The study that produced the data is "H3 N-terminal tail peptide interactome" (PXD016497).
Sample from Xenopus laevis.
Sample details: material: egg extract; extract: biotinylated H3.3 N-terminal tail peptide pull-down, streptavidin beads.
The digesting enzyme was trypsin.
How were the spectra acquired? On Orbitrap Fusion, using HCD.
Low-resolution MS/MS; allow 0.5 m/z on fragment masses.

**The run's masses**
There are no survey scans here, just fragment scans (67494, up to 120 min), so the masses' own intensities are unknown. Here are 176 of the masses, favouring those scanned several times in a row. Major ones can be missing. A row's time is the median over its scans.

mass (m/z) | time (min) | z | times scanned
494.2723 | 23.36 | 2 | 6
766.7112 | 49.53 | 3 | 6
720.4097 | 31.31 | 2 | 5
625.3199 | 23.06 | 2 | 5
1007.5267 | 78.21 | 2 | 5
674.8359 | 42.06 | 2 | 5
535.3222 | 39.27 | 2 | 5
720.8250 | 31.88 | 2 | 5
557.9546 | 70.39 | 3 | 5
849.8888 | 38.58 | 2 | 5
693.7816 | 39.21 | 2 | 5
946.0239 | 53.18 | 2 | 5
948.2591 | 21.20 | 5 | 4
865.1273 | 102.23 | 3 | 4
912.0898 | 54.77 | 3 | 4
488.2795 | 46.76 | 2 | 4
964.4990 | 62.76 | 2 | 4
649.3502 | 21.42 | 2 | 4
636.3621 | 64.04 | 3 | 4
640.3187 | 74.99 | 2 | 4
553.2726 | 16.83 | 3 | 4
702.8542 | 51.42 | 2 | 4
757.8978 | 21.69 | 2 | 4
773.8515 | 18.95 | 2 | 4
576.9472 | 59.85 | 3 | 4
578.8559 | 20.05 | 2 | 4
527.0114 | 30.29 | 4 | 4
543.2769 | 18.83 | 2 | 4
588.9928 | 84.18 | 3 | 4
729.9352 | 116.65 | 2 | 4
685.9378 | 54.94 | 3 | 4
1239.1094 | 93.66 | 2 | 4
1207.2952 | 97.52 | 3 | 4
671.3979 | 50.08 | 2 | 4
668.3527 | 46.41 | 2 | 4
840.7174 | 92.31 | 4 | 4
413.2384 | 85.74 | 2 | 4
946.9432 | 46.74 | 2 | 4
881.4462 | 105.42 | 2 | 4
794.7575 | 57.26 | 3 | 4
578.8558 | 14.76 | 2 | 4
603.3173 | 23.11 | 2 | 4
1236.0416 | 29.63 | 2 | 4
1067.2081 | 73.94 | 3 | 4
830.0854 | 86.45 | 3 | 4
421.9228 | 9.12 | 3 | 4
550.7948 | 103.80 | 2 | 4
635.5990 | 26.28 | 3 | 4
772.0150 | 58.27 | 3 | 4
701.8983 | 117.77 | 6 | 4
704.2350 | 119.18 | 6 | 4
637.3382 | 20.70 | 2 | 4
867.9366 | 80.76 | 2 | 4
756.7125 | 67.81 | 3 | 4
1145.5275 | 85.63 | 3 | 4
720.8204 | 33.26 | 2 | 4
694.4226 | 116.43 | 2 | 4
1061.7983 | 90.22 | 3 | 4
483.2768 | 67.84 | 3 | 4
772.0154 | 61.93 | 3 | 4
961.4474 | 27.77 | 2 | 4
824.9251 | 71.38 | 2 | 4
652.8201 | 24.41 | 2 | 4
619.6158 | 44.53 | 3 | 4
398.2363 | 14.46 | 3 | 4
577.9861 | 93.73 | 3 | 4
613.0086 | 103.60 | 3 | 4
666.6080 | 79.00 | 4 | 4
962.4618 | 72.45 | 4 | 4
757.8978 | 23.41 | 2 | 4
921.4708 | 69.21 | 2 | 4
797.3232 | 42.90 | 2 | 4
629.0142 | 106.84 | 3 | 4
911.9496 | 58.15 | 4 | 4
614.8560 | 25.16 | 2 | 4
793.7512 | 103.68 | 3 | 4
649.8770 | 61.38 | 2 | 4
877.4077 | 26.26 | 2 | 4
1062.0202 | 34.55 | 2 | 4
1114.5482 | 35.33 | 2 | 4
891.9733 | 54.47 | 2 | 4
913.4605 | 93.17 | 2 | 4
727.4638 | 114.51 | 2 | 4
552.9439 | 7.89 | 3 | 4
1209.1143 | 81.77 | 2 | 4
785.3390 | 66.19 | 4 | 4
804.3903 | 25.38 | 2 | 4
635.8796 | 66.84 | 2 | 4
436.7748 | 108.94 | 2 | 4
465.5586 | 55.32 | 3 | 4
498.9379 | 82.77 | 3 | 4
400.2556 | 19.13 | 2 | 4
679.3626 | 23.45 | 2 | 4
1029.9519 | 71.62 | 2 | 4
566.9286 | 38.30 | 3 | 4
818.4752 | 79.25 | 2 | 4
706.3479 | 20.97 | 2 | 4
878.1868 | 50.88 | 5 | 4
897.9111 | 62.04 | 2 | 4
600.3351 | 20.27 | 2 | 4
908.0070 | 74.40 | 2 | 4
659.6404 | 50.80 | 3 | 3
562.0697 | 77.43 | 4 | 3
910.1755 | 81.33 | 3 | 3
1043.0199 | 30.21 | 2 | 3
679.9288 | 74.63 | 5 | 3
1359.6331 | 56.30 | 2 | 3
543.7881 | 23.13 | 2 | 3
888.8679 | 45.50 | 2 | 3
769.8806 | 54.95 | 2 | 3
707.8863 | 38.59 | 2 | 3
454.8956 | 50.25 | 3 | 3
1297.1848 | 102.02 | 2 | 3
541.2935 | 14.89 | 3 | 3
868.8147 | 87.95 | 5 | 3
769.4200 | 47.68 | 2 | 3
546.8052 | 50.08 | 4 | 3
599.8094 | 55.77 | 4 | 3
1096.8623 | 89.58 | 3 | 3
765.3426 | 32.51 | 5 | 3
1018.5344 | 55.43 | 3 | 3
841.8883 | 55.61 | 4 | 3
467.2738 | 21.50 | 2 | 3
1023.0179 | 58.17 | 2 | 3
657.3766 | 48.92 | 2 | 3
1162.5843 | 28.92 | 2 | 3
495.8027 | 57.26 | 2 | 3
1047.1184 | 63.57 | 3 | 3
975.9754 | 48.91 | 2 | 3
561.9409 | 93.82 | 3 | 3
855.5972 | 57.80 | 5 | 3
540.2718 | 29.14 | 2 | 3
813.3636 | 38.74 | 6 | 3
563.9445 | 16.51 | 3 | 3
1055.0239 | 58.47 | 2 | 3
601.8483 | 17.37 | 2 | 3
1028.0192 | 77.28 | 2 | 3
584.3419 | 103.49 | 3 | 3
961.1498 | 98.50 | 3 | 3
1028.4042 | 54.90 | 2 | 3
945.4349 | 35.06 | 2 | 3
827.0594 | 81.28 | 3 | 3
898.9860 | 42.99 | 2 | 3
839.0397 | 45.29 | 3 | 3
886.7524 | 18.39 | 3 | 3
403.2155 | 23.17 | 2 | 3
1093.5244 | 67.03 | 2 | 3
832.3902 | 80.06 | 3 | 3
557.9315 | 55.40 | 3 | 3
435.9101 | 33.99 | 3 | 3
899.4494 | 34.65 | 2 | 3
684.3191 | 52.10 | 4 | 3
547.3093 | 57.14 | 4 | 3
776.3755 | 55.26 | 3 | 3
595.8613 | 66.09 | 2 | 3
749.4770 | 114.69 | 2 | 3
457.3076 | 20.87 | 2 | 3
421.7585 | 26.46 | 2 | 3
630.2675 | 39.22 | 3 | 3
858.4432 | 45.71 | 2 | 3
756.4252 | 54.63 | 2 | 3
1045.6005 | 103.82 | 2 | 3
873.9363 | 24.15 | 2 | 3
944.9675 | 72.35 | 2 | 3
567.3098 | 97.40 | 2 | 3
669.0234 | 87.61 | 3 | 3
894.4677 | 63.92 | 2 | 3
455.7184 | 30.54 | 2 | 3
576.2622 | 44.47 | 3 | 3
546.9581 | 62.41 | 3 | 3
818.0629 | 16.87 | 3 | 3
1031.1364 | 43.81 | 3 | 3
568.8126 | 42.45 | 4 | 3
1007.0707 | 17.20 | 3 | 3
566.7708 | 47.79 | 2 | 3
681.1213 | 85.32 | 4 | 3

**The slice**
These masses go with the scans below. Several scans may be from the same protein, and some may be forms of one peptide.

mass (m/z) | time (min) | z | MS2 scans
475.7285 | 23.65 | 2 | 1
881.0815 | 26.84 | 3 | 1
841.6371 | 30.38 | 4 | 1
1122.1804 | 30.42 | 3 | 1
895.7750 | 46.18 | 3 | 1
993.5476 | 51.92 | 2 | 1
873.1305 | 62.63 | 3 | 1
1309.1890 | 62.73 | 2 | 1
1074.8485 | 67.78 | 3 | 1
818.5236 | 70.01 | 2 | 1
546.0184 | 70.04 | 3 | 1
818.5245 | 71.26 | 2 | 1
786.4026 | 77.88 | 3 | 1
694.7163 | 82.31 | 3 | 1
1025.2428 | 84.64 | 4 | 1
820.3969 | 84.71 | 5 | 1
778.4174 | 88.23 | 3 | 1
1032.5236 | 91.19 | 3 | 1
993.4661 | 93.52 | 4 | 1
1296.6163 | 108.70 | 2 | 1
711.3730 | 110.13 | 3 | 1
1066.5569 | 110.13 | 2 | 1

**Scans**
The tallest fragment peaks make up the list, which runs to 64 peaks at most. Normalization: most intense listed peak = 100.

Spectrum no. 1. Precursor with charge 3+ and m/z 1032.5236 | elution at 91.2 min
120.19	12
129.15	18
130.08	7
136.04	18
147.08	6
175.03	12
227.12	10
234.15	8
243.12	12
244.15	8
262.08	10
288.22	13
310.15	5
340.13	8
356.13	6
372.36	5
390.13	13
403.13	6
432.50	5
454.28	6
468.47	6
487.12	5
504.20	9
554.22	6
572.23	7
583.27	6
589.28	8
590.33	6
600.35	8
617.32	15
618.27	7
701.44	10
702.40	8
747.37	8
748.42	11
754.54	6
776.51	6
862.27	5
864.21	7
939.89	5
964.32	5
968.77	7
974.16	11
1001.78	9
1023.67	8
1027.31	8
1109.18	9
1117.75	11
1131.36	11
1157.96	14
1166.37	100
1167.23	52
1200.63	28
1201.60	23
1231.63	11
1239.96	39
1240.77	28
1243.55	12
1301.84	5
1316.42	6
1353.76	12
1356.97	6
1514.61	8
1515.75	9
Ions assigned: F immonium at 120.19; y1 at 175.03; a2 at 234.15; b2 at 262.08; y2 at 288.22; b3 at 390.13; y3 at 403.13; b4-NH3 at 487.12; b4 at 504.20; b5-NH3 at 600.35; b5 at 617.32; b5 isotope at 618.27; b6-NH3 at 747.37; y6 at 748.42; b20-H2O 2+ or y20-H2O 2+ at 1109.18; y21 2+ or b21-NH3 2+ at 1166.37; b11-NH3 at 1200.63; y22 2+ at 1239.96; y24 2+ at 1353.76; y13 at 1515.75
Peptide matches: {"NFQNIFPPSATLHLSNIPQN[+0.9840]ITEDDLR": 0.45, "NFQNIFPPSATLHLSNIPQ[+0.9840]NITEDDLR": 0.35, "NFQNIFPPSATLHLSN[+0.9840]IPQNITEDDLR": 0.10}
From: Polypyrimidine tract-binding protein 2 (XELAEV_18025369mg, A0A974HM20)

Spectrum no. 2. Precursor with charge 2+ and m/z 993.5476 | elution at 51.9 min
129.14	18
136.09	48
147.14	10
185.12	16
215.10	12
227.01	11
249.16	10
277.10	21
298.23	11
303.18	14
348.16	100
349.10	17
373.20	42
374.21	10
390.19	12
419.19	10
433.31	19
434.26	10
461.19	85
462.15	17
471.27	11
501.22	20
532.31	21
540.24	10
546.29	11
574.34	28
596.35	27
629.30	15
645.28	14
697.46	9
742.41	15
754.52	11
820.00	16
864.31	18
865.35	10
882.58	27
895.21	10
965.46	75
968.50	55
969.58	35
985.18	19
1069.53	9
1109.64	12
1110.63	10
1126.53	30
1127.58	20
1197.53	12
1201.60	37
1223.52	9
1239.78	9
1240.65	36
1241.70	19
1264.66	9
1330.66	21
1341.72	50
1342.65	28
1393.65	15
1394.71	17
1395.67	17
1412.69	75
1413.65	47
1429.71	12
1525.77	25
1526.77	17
Ions assigned: y1-H2O at 129.14; Y immonium at 136.09; y1 at 147.14; b2 at 185.12; b3 at 348.16; y3 at 373.20; y3 isotope at 374.21; a4 at 433.31; b4 at 461.19; b4 isotope at 462.15; y4 at 501.22; a5 at 546.29; b5 at 574.34; y5 at 629.30; b6 at 645.28; y6 at 742.41; y14-H2O 2+ at 754.52; y15 2+ at 820.00; y8 at 968.50; y8 isotope at 969.58; y9 at 1069.53; y10 at 1126.53; y10 isotope at 1127.58; y11 at 1240.65; y11 isotope at 1241.70; y12 at 1341.72; y12 isotope at 1342.65; y13-H2O at 1394.71; y13 at 1412.69; y13 isotope at 1413.65; y14 at 1525.77; y14 isotope at 1526.77
Peptide matches: {"ALYLIATNGTPELQKPEK": 0.99}
From: non-specific serine/threonine protein kinase (pak2.S, Q9I9C2)

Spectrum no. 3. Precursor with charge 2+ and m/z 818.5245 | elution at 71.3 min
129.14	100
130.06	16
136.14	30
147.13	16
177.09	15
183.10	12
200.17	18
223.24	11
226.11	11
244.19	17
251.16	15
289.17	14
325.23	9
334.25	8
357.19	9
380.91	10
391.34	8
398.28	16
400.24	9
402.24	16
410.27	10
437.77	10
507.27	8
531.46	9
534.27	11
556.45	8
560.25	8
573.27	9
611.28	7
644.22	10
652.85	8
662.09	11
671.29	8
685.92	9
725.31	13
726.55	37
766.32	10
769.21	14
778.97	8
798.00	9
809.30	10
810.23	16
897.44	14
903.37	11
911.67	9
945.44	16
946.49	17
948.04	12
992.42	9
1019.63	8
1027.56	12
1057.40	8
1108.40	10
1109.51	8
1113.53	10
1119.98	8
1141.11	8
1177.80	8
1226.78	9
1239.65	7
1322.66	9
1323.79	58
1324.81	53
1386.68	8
Ions assigned: y1-H2O at 129.14; y1 at 147.13; y2-H2O at 200.17; y3 at 289.17; y4 at 402.24; b4 at 410.27; y6-NH3 at 611.28; y7 at 725.31; y14 2+ at 726.55; b9 at 911.67; y11 at 1113.53; y12 at 1226.78; y13 at 1323.79; y13 isotope at 1324.81
Peptide matches: {"LAKPLSSLTPLILAAK": 0.35, "IAKPLSSLTPLILAAK": 0.35, "IAKPLSSLTPLIIAAK": 0.15, "LAKPLSSLTPLIIAAK": 0.15}
From: non-specific serine/threonine protein kinase (pak2.S, Q9I9C2)

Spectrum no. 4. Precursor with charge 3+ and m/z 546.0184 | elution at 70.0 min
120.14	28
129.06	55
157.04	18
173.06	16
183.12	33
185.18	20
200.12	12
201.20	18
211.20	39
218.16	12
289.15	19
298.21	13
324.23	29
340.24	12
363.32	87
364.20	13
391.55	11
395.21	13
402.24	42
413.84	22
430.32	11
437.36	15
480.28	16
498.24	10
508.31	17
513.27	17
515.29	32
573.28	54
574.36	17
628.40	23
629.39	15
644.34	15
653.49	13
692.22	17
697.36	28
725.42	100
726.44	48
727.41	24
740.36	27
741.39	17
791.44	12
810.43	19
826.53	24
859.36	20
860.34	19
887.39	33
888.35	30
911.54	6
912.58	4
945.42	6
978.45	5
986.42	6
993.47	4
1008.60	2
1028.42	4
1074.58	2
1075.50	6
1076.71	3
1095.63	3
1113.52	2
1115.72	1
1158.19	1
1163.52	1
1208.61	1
Ions assigned: y1-H2O at 129.06; b3 2+ or a2 at 157.04; b2 at 185.18; y2-H2O at 200.12; y2 at 218.16; y3 at 289.15; y7 2+ at 363.32; y4 at 402.24; y8 2+ at 413.84; y5-NH3 at 498.24; y15 3+ at 508.31; y5 at 515.29; y6 at 628.40; y13-H2O 2+ at 653.49; b7 at 697.36; y7 at 725.42; b8 at 810.43; y8 at 826.53; b9 at 911.54; b9 isotope at 912.58; b10 at 1008.60; y11-H2O at 1095.63; y11 at 1113.52
Peptide matches: {"LAKPLSSLTPLILAAK": 0.35, "IAKPLSSLTPLILAAK": 0.35, "IAKPLSSLTPLIIAAK": 0.15, "LAKPLSSLTPLIIAAK": 0.15}
From: non-specific serine/threonine protein kinase (pak2.S, Q9I9C2)

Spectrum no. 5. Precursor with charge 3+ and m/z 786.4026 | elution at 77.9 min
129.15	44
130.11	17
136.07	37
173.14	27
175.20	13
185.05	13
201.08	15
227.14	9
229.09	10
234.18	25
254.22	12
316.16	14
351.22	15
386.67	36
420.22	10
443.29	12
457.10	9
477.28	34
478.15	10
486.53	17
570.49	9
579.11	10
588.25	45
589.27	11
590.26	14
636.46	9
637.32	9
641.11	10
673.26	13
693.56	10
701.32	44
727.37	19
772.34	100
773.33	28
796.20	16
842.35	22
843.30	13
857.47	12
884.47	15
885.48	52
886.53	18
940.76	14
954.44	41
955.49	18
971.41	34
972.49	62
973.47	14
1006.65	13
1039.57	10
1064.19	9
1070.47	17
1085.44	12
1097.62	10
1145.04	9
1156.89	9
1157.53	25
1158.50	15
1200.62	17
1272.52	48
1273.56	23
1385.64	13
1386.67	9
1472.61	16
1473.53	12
Ions assigned: a1 or y1-H2O at 129.15; b2 2+ at 136.07; b4 2+ at 229.09; y2 at 234.18; b6 2+ at 351.22; b7 2+ or y10 3+ at 386.67; y3 at 420.22; b8 2+ at 443.29; y4 at 477.28; y4 isotope at 478.15; y10 2+ at 579.11; b5 at 588.25; b5 isotope at 589.27; y5 at 590.26; y12 2+ at 693.56; b6 at 701.32; y6 at 727.37; b7 at 772.34; b7 isotope at 773.33; y7 at 842.35; y7 isotope at 843.30; a8 at 857.47; b16 2+ at 884.47; b8 or y16 2+ at 885.48; b9-H2O or y8-NH3 at 954.44; y8 at 971.41; b9 at 972.49; b9 isotope at 973.47; y9 at 1070.47; b10 at 1085.44; y10 at 1157.53; y10 isotope at 1158.50; b11 at 1200.62; y11 at 1272.52; y11 isotope at 1273.56; y12 at 1385.64; y13 at 1472.61; y13 isotope at 1473.53
Peptide matches: {"RNVSMIALSIDSVEDHLGWSK": 0.99}
From: Peroxiredoxin-6 (prdx6.S, Q7SYQ4)

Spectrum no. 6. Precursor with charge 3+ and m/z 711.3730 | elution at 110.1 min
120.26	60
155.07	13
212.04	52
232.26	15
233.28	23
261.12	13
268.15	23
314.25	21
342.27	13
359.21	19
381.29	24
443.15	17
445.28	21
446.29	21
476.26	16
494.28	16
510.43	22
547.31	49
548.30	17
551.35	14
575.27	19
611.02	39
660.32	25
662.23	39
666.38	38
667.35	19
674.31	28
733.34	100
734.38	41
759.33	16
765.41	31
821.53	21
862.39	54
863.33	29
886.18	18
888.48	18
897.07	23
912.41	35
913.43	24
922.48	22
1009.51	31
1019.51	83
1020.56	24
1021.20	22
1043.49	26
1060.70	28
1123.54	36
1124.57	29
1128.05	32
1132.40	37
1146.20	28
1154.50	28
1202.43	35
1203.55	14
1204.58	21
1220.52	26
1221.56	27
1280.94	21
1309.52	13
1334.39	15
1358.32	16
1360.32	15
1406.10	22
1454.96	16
Ions assigned: b2 at 155.07; b3 at 268.15; b4 at 381.29; b5-H2O at 476.26; b5 at 494.28; y5 at 547.31; y5 isotope at 548.30; b6 at 551.35; y11 2+ at 611.02; y6 at 662.23; b7 at 666.38; b7 isotope at 667.35; y7 at 733.34; y7 isotope at 734.38; b8 at 765.41; y8 at 862.39; y8 isotope at 863.33; b9 at 912.41; b9 isotope at 913.43; y9 or b10 at 1009.51; y10 or b11 at 1123.54; y11 at 1220.52
Peptide matches: {"PGILLGDVFPNFEADTTIGR": 0.99}
From: Peroxiredoxin-6 (prdx6.S, Q7SYQ4)

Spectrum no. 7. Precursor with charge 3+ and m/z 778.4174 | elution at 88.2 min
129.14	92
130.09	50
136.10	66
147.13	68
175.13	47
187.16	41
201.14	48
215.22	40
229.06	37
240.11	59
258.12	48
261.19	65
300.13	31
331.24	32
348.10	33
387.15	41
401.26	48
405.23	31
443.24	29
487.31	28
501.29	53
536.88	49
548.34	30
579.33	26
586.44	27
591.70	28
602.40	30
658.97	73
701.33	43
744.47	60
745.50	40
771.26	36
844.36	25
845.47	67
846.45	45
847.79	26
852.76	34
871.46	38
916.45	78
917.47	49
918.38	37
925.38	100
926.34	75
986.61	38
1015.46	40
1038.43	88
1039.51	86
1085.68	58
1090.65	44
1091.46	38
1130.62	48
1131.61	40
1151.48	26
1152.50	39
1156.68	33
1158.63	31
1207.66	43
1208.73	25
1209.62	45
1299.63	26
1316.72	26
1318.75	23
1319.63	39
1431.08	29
Ions assigned: y1-H2O at 129.14; y1 at 147.13; y3 at 331.24; b12-H2O 2+ at 536.88; b13 2+ at 602.40; y7 at 744.47; y8 at 845.47; y8 isotope at 846.45; y9 at 916.45; y9 isotope at 917.47; y10 at 1015.46; b12 at 1090.65; b12 isotope at 1091.46; y11 at 1130.62; y11 isotope at 1131.61; b14 at 1318.75
Peptide matches: {"IGQGASGTVFTAIDVATGQEVAIK": 0.90}
From: non-specific serine/threonine protein kinase (pak2.S, Q9I9C2)

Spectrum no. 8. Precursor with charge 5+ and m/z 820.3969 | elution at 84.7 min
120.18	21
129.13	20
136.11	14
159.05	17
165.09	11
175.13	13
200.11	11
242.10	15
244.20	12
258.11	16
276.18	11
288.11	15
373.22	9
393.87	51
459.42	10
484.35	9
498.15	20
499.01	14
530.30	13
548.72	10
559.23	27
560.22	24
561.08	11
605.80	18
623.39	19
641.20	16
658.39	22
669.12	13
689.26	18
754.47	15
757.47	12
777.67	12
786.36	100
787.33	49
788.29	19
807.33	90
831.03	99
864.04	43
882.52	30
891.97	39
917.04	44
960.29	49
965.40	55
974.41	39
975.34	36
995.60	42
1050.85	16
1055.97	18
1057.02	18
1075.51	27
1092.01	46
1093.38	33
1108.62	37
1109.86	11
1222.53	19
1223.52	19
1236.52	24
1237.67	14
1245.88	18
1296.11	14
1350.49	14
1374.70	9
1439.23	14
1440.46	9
Ions assigned: F immonium at 120.18; W immonium at 159.05; y1 at 175.13; b2 at 258.11; y6 2+ at 393.87; y7 2+ at 459.42; y4 at 560.22; y4 isotope at 561.08; y5 at 689.26; y6 at 786.36; y6 isotope at 787.33; b21 3+ at 807.33; b22 3+ at 831.03; b23 3+ at 864.04; y8 at 974.41; b18 2+ at 1050.85; y9 at 1075.51; y10 at 1222.53; b11 or b22-H2O 2+ at 1236.52; b22 2+ at 1245.88
Peptide matches: {"KERPEISPPSDFEHTIHVGFDAVTGEFTGMPEQWAR": 0.90}
From: non-specific serine/threonine protein kinase (pak2.S, Q9I9C2)

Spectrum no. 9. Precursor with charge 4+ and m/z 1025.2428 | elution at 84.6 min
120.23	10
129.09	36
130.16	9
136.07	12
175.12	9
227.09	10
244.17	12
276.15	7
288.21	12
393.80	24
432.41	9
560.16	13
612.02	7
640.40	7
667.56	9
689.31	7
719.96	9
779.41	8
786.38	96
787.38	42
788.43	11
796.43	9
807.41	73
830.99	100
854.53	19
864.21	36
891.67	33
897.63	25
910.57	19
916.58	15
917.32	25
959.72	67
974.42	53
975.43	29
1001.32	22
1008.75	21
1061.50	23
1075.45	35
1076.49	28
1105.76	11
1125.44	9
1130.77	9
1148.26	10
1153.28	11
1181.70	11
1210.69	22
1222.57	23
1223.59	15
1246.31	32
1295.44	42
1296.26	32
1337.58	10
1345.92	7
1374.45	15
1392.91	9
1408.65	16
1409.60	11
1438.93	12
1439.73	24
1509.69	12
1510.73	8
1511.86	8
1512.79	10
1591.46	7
Same neutral mass as scan 8, at another charge and at about the same time. Recurring here: scan 8's y1, y4, y5, y6, y6 2+, y8, y9 and y10.
Ions assigned: y1 at 175.12; y6 2+ at 393.80; y4 at 560.16; y10 2+ at 612.02; b5 at 640.40; y5 at 689.31; b19 3+ at 719.96; y6 at 786.38; y6 isotope at 787.38; b21 3+ at 807.41; b22 3+ at 830.99; b23 3+ at 864.21; b25 3+ at 916.58; y7 at 917.32; b26 3+ at 959.72; y8 at 974.42; y8 isotope at 975.43; b27 3+ at 1008.75; b29 3+ at 1061.50; y9 at 1075.45; y9 isotope at 1076.49; y10 at 1222.57; y10 isotope at 1223.59; b23 2+ at 1295.44; b24 2+ at 1345.92; b25 2+ at 1374.45; y12 at 1408.65; y12 isotope at 1409.60; b26 2+ at 1438.93; y13 at 1509.69; y13 isotope at 1510.73; b13 at 1512.79; b29 2+ at 1591.46
Peptide matches: {"KERPEISPPSDFEHTIHVGFDAVTGEFTGMPEQWAR": 0.99}
From: non-specific serine/threonine protein kinase (pak2.S, Q9I9C2)

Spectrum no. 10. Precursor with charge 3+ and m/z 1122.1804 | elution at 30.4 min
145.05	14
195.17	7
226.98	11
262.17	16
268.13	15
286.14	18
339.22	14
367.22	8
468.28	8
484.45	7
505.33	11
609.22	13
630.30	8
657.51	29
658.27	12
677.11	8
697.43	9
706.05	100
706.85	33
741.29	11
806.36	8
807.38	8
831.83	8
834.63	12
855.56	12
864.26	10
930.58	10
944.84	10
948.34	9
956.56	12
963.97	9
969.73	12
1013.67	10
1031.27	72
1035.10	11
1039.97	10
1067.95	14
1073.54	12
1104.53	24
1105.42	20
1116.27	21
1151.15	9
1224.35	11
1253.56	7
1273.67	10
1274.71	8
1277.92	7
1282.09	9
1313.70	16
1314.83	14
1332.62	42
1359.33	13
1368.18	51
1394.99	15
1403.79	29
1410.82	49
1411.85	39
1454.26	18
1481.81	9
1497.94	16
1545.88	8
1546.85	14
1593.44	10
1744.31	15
Ions assigned: none
Peptide matches: no reliable match

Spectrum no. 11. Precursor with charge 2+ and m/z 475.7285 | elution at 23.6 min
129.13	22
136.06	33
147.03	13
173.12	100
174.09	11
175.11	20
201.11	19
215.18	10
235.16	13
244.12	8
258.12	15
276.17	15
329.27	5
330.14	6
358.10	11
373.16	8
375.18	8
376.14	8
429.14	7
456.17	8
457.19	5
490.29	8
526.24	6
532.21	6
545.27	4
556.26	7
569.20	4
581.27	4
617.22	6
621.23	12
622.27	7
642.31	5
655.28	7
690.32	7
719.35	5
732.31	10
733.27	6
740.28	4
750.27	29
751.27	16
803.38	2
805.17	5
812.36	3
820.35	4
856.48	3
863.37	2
Ions assigned: y1-H2O at 129.13; y1 at 147.03; a2 at 173.12; b2 at 201.11; y2-H2O at 258.12; y2 at 276.17; b3 at 330.14; y3-NH3 at 358.10; y3 at 375.18; y6 2+ at 376.14; y4 at 490.29; y5 at 621.23; y6-H2O at 732.31; y6 at 750.27; y6 isotope at 751.27; y7 at 863.37
Peptide matches: {"SLEMDVEK": 0.99}
From: non-specific serine/threonine protein kinase (pak2.S, Q9I9C2)

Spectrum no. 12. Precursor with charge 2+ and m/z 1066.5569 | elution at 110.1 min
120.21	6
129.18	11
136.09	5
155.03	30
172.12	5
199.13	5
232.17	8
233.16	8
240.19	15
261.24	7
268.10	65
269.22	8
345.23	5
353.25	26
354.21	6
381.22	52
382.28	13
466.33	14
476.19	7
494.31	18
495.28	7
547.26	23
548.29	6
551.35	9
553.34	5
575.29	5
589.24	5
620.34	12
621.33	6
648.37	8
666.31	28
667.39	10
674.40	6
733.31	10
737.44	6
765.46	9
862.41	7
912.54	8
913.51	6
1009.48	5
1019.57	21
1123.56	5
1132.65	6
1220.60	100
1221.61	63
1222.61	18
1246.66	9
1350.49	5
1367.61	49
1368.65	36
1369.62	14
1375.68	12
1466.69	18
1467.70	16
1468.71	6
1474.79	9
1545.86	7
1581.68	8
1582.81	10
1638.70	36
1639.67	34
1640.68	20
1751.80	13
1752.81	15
Same neutral mass as scan 6, in a different charge state and at about the same time. The peaks in common include scan 6's b6, b7, b8, b9, y5, y7, y8 and y11.
Ions assigned: F immonium at 120.21; b2 at 155.03; y2 at 232.17; a3 at 240.19; b3 at 268.10; y3 at 345.23; a4 at 353.25; b4 at 381.22; b4 isotope at 382.28; a5 at 466.33; b5-H2O at 476.19; b5 at 494.31; b5 isotope at 495.28; y5 at 547.26; y5 isotope at 548.29; b6 at 551.35; y10-H2O 2+ at 553.34; b7-H2O at 648.37; b7 at 666.31; b7 isotope at 667.39; y7 at 733.31; a8 at 737.44; b8 at 765.46; y8 at 862.41; b9 at 912.54; y11 at 1220.60; y11 isotope at 1221.61; y12-NH3 at 1350.49; y12 at 1367.61; y12 isotope at 1368.65; y13 at 1466.69; y13 isotope at 1467.70; y14 at 1581.68; y15 at 1638.70; y15 isotope at 1639.67; y16 at 1751.80; y16 isotope at 1752.81
Peptide matches: {"PGILLGDVFPNFEADTTIGR": 0.99}
From: Peroxiredoxin-6 (prdx6.S, Q7SYQ4)

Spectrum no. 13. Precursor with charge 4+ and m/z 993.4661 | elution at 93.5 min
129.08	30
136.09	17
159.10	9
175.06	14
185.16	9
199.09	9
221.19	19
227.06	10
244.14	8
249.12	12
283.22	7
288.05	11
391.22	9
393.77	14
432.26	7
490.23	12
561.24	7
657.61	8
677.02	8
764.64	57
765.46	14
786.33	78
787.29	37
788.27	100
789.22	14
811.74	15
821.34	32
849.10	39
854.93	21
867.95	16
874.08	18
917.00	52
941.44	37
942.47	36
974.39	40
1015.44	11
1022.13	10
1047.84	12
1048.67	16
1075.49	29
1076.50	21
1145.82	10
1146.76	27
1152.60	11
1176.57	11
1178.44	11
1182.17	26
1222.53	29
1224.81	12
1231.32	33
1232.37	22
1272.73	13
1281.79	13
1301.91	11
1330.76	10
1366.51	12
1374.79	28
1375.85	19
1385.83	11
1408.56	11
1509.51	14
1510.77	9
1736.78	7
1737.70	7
Ions assigned: W immonium at 159.10; y1 at 175.06; y6 2+ at 393.77; y3 at 432.26; b20 3+ at 764.64; y6 at 786.33; y6 isotope at 787.29; b21 3+ at 788.27; b22 3+ at 821.34; b24 3+ at 874.08; b25 3+ at 917.00; y8 at 974.39; b18 2+ at 1015.44; y27 3+ at 1022.13; y9 at 1075.49; y9 isotope at 1076.50; b20 2+ at 1146.76; b21 2+ at 1182.17; y10 at 1222.53; b22 2+ at 1231.32; y12 at 1408.56; y13 at 1509.51; b15 at 1736.78; b15 isotope at 1737.70
Peptide matches: {"ER[+0.9840]PEISPPSDFEHTIHVGFDAVTGEFTGMPEQWAR": 0.45, "ERPEISPPSDFEHTIHVGFDAVTGEFTGMPEQWAR via the M+1 peak": 0.35}
From: non-specific serine/threonine protein kinase (pak2.S, Q9I9C2), if the peptide is right

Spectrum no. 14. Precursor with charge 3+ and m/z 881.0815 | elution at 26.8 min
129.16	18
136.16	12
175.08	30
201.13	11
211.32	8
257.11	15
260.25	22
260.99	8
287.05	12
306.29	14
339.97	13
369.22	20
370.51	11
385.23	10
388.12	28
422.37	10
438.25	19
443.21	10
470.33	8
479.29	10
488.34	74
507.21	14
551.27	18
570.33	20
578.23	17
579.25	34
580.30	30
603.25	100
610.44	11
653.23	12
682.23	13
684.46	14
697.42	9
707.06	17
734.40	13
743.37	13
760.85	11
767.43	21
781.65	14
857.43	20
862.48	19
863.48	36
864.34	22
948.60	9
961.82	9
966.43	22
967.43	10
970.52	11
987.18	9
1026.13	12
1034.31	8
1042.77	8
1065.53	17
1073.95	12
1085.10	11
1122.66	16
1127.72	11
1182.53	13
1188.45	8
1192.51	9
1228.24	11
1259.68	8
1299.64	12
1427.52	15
Ions assigned: Y immonium at 136.16; y1 at 175.08; y3 at 369.22; b3 at 388.12; y5 at 570.33; y9 at 966.43; y9 isotope at 967.43; y17 2+ at 970.52; y10 at 1065.53; y19 2+ at 1127.72; y20-H2O 2+ at 1182.53; y12 at 1299.64
Peptide matches: {"MQQWQQQQQQAYVASTHSNPPR": 0.99}
From: Protein PRRC2B-like isoform X1 (LOC108698868, A0A8J1LH59)

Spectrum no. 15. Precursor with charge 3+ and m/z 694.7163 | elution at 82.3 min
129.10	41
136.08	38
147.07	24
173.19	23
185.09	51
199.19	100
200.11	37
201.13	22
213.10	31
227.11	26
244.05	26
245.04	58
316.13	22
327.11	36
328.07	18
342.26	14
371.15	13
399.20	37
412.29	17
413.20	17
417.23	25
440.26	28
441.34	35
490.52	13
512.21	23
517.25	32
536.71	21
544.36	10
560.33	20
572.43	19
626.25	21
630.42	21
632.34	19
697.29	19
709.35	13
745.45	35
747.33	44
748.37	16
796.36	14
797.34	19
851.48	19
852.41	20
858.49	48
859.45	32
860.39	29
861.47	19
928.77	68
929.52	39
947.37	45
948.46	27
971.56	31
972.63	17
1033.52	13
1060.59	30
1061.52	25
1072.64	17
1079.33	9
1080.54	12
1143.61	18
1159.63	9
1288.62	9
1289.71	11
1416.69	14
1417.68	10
Ions assigned: y1-H2O at 129.10; y1 at 147.07; a2 at 199.19; b2 at 227.11; y3-NH3 at 371.15; b9 2+ at 512.21; y4 at 517.25; y5 at 632.34; y12 2+ at 709.35; y6 at 747.33; y6 isotope at 748.37; y7 at 860.39; y7 isotope at 861.47; y16 2+ at 928.77; y8 at 947.37; y8 isotope at 948.46; y9 at 1060.59; y9 isotope at 1061.52; y10 at 1159.63; y11 at 1288.62; y12 at 1416.69; y12 isotope at 1417.68
Peptide matches: {"ILPDNIKEVLSLDDEIQK": 0.99}
From: glutamine--fructose-6-phosphate transaminase (isomerizing) (XELAEV_18020350mg, A0A974D6V1)

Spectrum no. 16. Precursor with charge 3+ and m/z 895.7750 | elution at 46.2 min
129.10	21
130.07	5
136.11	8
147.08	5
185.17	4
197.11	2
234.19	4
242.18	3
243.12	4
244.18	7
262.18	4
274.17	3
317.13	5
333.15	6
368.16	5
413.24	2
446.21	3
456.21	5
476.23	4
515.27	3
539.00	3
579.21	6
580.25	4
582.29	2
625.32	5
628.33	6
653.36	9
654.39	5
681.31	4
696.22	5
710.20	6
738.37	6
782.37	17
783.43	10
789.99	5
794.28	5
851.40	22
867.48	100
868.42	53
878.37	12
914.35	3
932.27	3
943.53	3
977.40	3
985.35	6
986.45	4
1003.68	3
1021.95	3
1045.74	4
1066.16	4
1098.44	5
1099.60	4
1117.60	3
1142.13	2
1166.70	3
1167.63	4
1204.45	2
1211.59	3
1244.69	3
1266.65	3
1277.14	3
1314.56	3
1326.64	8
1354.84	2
Ions assigned: y1-H2O at 129.10; y1 at 147.08; b2 at 244.18; y4 at 446.21; b5 at 515.27; b6 at 628.33; y6 at 696.22; b7-H2O at 738.37; b15 2+ at 794.28; b16 2+ at 851.40; b17-NH3 2+ at 878.37; y8 at 914.35; y9 at 985.35; y9 isotope at 986.45; y10 at 1098.44; y10 isotope at 1099.60; b12 at 1244.69
Peptide matches: {"KDSALIQMADGNQSQLAMSHLNGQK": 0.99}
From: Polypyrimidine tract-binding protein 2 (XELAEV_18025369mg, A0A974HM20)

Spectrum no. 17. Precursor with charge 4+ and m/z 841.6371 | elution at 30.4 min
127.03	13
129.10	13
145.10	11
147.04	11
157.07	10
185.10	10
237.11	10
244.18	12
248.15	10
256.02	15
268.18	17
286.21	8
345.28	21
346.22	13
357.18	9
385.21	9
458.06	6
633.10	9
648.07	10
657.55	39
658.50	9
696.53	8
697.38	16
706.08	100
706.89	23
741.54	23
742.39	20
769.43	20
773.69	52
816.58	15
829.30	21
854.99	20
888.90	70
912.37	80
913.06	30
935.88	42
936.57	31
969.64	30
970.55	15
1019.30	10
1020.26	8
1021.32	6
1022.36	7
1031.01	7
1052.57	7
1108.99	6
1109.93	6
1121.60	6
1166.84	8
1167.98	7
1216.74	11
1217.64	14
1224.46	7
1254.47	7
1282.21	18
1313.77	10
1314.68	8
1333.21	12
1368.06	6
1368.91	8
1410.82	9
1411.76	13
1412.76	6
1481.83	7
Ions assigned: b2-H2O at 127.03; y1-H2O at 129.10; b2 at 145.10; y1 at 147.04; y2 at 248.15; b3-H2O at 256.02; y3 at 385.21; b5 at 458.06; y12 2+ at 657.55; y13 2+ at 706.08; y14 2+ at 741.54; y22 3+ at 816.58; y23 3+ at 854.99; y24 3+ at 888.90; y25 3+ at 912.37; y26 3+ at 935.88; y27 3+ at 969.64; y29 3+ at 1031.01; y20 2+ at 1108.99; y21 2+ at 1166.84; y11 at 1216.74; y22 2+ at 1224.46; y12 at 1313.77; y12 isotope at 1314.68; y13 at 1410.82; y14 at 1481.83
Peptide matches: {"GSEPSTAATDDDDFDDDKAPPPAIAPRPEHTK": 0.99}
From: non-specific serine/threonine protein kinase (pak2.S, Q9I9C2)

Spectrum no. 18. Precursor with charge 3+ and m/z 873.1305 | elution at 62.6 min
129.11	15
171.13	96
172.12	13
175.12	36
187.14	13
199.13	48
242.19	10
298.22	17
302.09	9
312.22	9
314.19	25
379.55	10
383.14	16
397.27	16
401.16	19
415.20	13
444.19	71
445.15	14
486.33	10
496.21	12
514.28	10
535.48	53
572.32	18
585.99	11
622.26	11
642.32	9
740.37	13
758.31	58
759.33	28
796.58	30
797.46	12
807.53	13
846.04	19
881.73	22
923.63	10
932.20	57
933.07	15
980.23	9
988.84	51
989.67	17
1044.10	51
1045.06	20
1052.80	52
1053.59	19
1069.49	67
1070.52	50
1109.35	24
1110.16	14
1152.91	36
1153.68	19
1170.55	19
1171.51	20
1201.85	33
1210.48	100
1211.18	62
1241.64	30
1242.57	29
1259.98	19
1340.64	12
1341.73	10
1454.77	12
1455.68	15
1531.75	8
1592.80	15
Ions assigned: a2 at 171.13; y1 at 175.12; b2 at 199.13; b3 at 314.19; b4-H2O at 383.14; b4 at 401.16; y4 at 444.19; y4 isotope at 445.15; b5-H2O at 496.21; b5 at 514.28; y9 2+ at 535.48; y5 at 572.32; y10 2+ at 585.99; b6 at 642.32; y6-H2O at 740.37; y6 at 758.31; y6 isotope at 759.33; y14 2+ at 796.58; y15 2+ at 846.04; y16 2+ at 881.73; y17 2+ at 932.20; y18 2+ at 988.84; y19 2+ at 1052.80; y9 at 1069.49; y9 isotope at 1070.52; y20 2+ at 1109.35; y21 2+ at 1152.91; y10 at 1170.55; y22 2+ at 1210.48; y11 at 1241.64; y11 isotope at 1242.57; y23 2+ at 1259.98; y12 at 1340.64; y12 isotope at 1341.73; y13 at 1454.77; b15-NH3 at 1531.75
Peptide matches: {"VVDSLQLTAVHNVATPVDWKPGDR": 0.99}
From: Peroxiredoxin-6 (prdx6.S, Q7SYQ4)

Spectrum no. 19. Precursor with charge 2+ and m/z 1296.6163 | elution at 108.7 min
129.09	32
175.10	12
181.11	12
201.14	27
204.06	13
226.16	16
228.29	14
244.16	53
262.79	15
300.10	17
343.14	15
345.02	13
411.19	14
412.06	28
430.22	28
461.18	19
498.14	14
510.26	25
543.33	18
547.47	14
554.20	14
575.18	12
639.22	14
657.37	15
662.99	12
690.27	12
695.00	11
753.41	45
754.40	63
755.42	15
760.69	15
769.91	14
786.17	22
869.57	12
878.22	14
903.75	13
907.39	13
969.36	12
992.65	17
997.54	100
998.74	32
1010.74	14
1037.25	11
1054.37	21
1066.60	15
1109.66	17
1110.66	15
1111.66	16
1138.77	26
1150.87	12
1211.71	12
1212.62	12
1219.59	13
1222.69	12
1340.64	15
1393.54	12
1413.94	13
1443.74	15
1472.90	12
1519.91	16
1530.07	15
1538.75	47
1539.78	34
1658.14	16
Ions assigned: y1-H2O at 129.09; a2 at 201.14; y2-H2O at 226.16; y2 at 244.16; b3 at 343.14; y4 or b4 at 430.22; y5 at 543.33; b5-H2O at 575.18; b6-NH3 at 690.27; y7 at 753.41; y14 2+ at 769.91; b8-H2O at 907.39; y9 at 997.54; y9 isotope at 998.74; b9-NH3 at 1037.25; b9 at 1054.37; y10 at 1110.66; y11 at 1211.71; y12 at 1340.64; y14 at 1538.75; y14 isotope at 1539.78
Peptide matches: {"DINSYNCDEPTETLPFPIIADPK": 0.90}
From: Peroxiredoxin-6 (prdx6.S, Q7SYQ4)

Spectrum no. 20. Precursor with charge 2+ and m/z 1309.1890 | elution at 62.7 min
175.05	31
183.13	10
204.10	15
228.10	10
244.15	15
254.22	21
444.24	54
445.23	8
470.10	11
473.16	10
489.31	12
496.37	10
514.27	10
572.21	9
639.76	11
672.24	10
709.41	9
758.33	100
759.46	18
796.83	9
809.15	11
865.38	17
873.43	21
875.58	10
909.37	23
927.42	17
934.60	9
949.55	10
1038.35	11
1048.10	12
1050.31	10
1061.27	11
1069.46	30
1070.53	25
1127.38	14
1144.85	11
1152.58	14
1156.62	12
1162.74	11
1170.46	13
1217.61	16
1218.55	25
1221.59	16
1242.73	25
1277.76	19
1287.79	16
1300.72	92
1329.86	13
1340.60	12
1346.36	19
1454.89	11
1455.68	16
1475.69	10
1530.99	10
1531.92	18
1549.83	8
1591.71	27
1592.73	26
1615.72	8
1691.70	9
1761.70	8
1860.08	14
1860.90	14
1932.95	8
The same neutral mass as scan 18, in a different charge state and at about the same time. Shared peaks include scan 18's y1, y4, y5, y6, y9, y10, y12 and y14 2+.
Ions assigned: y1 at 175.05; y4 at 444.24; y4 isotope at 445.23; b5 at 514.27; y5 at 572.21; y6 at 758.33; y6 isotope at 759.46; y14 2+ at 796.83; y7 at 873.43; b9-H2O at 909.37; b9 at 927.42; y9 at 1069.46; y9 isotope at 1070.53; y21 2+ or y10-H2O at 1152.58; y10 at 1170.46; b12 at 1277.76; y12 at 1340.60; y14 at 1591.71; y14 isotope at 1592.73; y16 at 1761.70
Peptide matches: {"VVDSLQLTAVHNVATPVDWKPGDR": 0.99}
From: Peroxiredoxin-6 (prdx6.S, Q7SYQ4)

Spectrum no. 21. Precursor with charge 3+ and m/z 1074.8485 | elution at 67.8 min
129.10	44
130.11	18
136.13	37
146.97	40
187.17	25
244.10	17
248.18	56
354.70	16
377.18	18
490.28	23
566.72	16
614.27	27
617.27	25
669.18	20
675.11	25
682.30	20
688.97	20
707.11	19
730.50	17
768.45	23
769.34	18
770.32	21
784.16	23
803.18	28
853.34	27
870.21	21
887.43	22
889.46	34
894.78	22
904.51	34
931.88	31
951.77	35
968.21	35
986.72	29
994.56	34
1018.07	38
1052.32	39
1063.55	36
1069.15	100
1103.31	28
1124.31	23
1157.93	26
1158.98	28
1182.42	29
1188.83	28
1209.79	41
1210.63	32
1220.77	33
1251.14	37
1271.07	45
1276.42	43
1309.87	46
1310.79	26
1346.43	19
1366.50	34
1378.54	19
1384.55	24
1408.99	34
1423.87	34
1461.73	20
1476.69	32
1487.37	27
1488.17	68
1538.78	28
Ions assigned: a2 or y1-H2O at 129.10; Y immonium at 136.13; y1 at 146.97; y2 at 248.18; y3 at 377.18; y4 at 490.28; y10 2+ at 566.72; b11 2+ at 617.27; y12 2+ at 688.97; b13 2+ at 730.50; b21 3+ at 768.45; b8-NH3 at 887.43; b8 at 904.51; y19 2+ at 1052.32; y20 2+ at 1103.31; b22 2+ at 1209.79; b25 2+ at 1366.50; y26 2+ at 1476.69; b27 2+ at 1488.17
Peptide matches: {"VGNRYQADITDLLEEGAEDGRDQAN[+0.9840]LETK via the M+1 peak": 0.35, "VGNRYQADITDLLEEGAEDGRDQANLETK via the M+2 peak": 0.25, "VGNRYQADITDLLEEGAEDGRDQ[+0.9840]ANLETK via the M+1 peak": 0.25}
From: Metastasis associated 1 S homeolog isoform X1 (mta1.S, A0A8J1LLV2)

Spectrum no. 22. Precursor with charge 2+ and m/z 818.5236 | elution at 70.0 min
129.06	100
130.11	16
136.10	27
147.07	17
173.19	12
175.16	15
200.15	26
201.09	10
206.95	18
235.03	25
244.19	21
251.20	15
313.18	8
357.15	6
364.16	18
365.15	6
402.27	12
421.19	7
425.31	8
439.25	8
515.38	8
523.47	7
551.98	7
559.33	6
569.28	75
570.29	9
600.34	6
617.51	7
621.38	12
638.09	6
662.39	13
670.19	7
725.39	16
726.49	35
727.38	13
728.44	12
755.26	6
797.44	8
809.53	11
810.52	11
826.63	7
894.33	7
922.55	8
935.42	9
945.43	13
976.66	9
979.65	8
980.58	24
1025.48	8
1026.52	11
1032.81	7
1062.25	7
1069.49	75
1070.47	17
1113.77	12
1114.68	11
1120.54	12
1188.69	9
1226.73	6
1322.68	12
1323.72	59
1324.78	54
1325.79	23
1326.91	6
Ions assigned: y1-H2O at 129.06; y1 at 147.07; y2-H2O at 200.15; b3 at 313.18; y4 at 402.27; y5 at 515.38; b5 at 523.47; y13 2+ at 662.39; y7 at 725.39; y14 2+ at 726.49; b8 at 810.52; y8 at 826.63; b9-NH3 at 894.33; y9-NH3 at 922.55; a10 at 980.58; y10 at 1026.52; y11 at 1113.77; y12 at 1226.73; y13 at 1323.72; y13 isotope at 1324.78
Peptide matches: {"LAKPLSSLTPLILAAK": 0.35, "IAKPLSSLTPLILAAK": 0.35, "IAKPLSSLTPLIIAAK": 0.15, "LAKPLSSLTPLIIAAK": 0.15}
From: non-specific serine/threonine protein kinase (pak2.S, Q9I9C2)

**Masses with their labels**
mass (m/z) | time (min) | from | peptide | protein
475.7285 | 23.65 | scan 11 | SLEMDVEK | pak2.S
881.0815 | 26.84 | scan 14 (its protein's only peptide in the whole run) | MQQWQQQQQQAYVASTHSNPPR | Protein PRRC2B-like isoform X1 (A0A8J1LH59) (rests on one peptide)
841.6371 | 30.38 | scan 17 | GSEPSTAATDDDDFDDDKAPPPAIAPRPEHTK | pak2.S
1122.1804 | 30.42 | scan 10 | unknown | -
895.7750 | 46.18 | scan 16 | KDSALIQMADGNQSQLAMSHLNGQK | Polypyrimidine tract-binding protein 2 (A0A974HM20)
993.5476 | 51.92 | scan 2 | ALYLIATNGTPELQKPEK | pak2.S
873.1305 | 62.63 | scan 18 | VVDSLQLTAVHNVATPVDWKPGDR | prdx6.S
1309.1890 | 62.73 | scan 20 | VVDSLQLTAVHNVATPVDWKPGDR | prdx6.S
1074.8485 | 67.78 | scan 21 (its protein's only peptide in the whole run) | VGNRYQADITDLLEEGAEDGRDQAN[+0.9840]LETK via the M+1 peak (uncertain) | mta1.S (rests on one peptide)
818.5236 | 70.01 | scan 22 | LAKPLSSLTPLILAAK (I or L uncertain) | pak2.S
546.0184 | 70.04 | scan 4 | LAKPLSSLTPLILAAK (I or L uncertain) | pak2.S
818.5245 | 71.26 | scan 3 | LAKPLSSLTPLILAAK (I or L uncertain) | pak2.S
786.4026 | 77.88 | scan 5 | RNVSMIALSIDSVEDHLGWSK | prdx6.S
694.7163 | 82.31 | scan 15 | ILPDNIKEVLSLDDEIQK | glutamine--fructose-6-phosphate transaminase (isomerizing) (A0A974D6V1)
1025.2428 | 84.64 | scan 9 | KERPEISPPSDFEHTIHVGFDAVTGEFTGMPEQWAR | pak2.S
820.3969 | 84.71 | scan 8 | KERPEISPPSDFEHTIHVGFDAVTGEFTGMPEQWAR | pak2.S
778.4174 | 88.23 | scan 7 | IGQGASGTVFTAIDVATGQEVAIK | pak2.S
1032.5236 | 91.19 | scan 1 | NFQNIFPPSATLHLSNIPQN[+0.9840]ITEDDLR (site uncertain) | Polypyrimidine tract-binding protein 2 (A0A974HM20)
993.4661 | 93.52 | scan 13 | ER[+0.9840]PEISPPSDFEHTIHVGFDAVTGEFTGMPEQWAR (only a guess) | pak2.S, if the peptide is right
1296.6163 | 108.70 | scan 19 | DINSYNCDEPTETLPFPIIADPK | prdx6.S
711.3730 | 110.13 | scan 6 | PGILLGDVFPNFEADTTIGR | prdx6.S
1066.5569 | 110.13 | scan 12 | PGILLGDVFPNFEADTTIGR | prdx6.S

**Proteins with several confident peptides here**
- Scans 1 and 16: 2 peptides of Polypyrimidine tract-binding protein 2 (XELAEV_18025369mg, A0A974HM20). These scans cover residues 375-399 and 446-472 of its 531 residues.
- Scans 2, 3, 4, 7, 8, 9, 11, 17 and 22: 6 peptides of non-specific serine/threonine protein kinase (pak2.S, Q9I9C2). These scans cover residues 61-96, 155-186, 248-271, 444-461, 473-480 and 495-510 of its 517 residues. Scan 13 may belong here too.
- Scans 5, 6, 12, 18, 19 and 20: 4 peptides of Peroxiredoxin-6 (prdx6.S, Q7SYQ4). These scans cover residues 2-21, 63-106 and 162-185 of its 224 residues.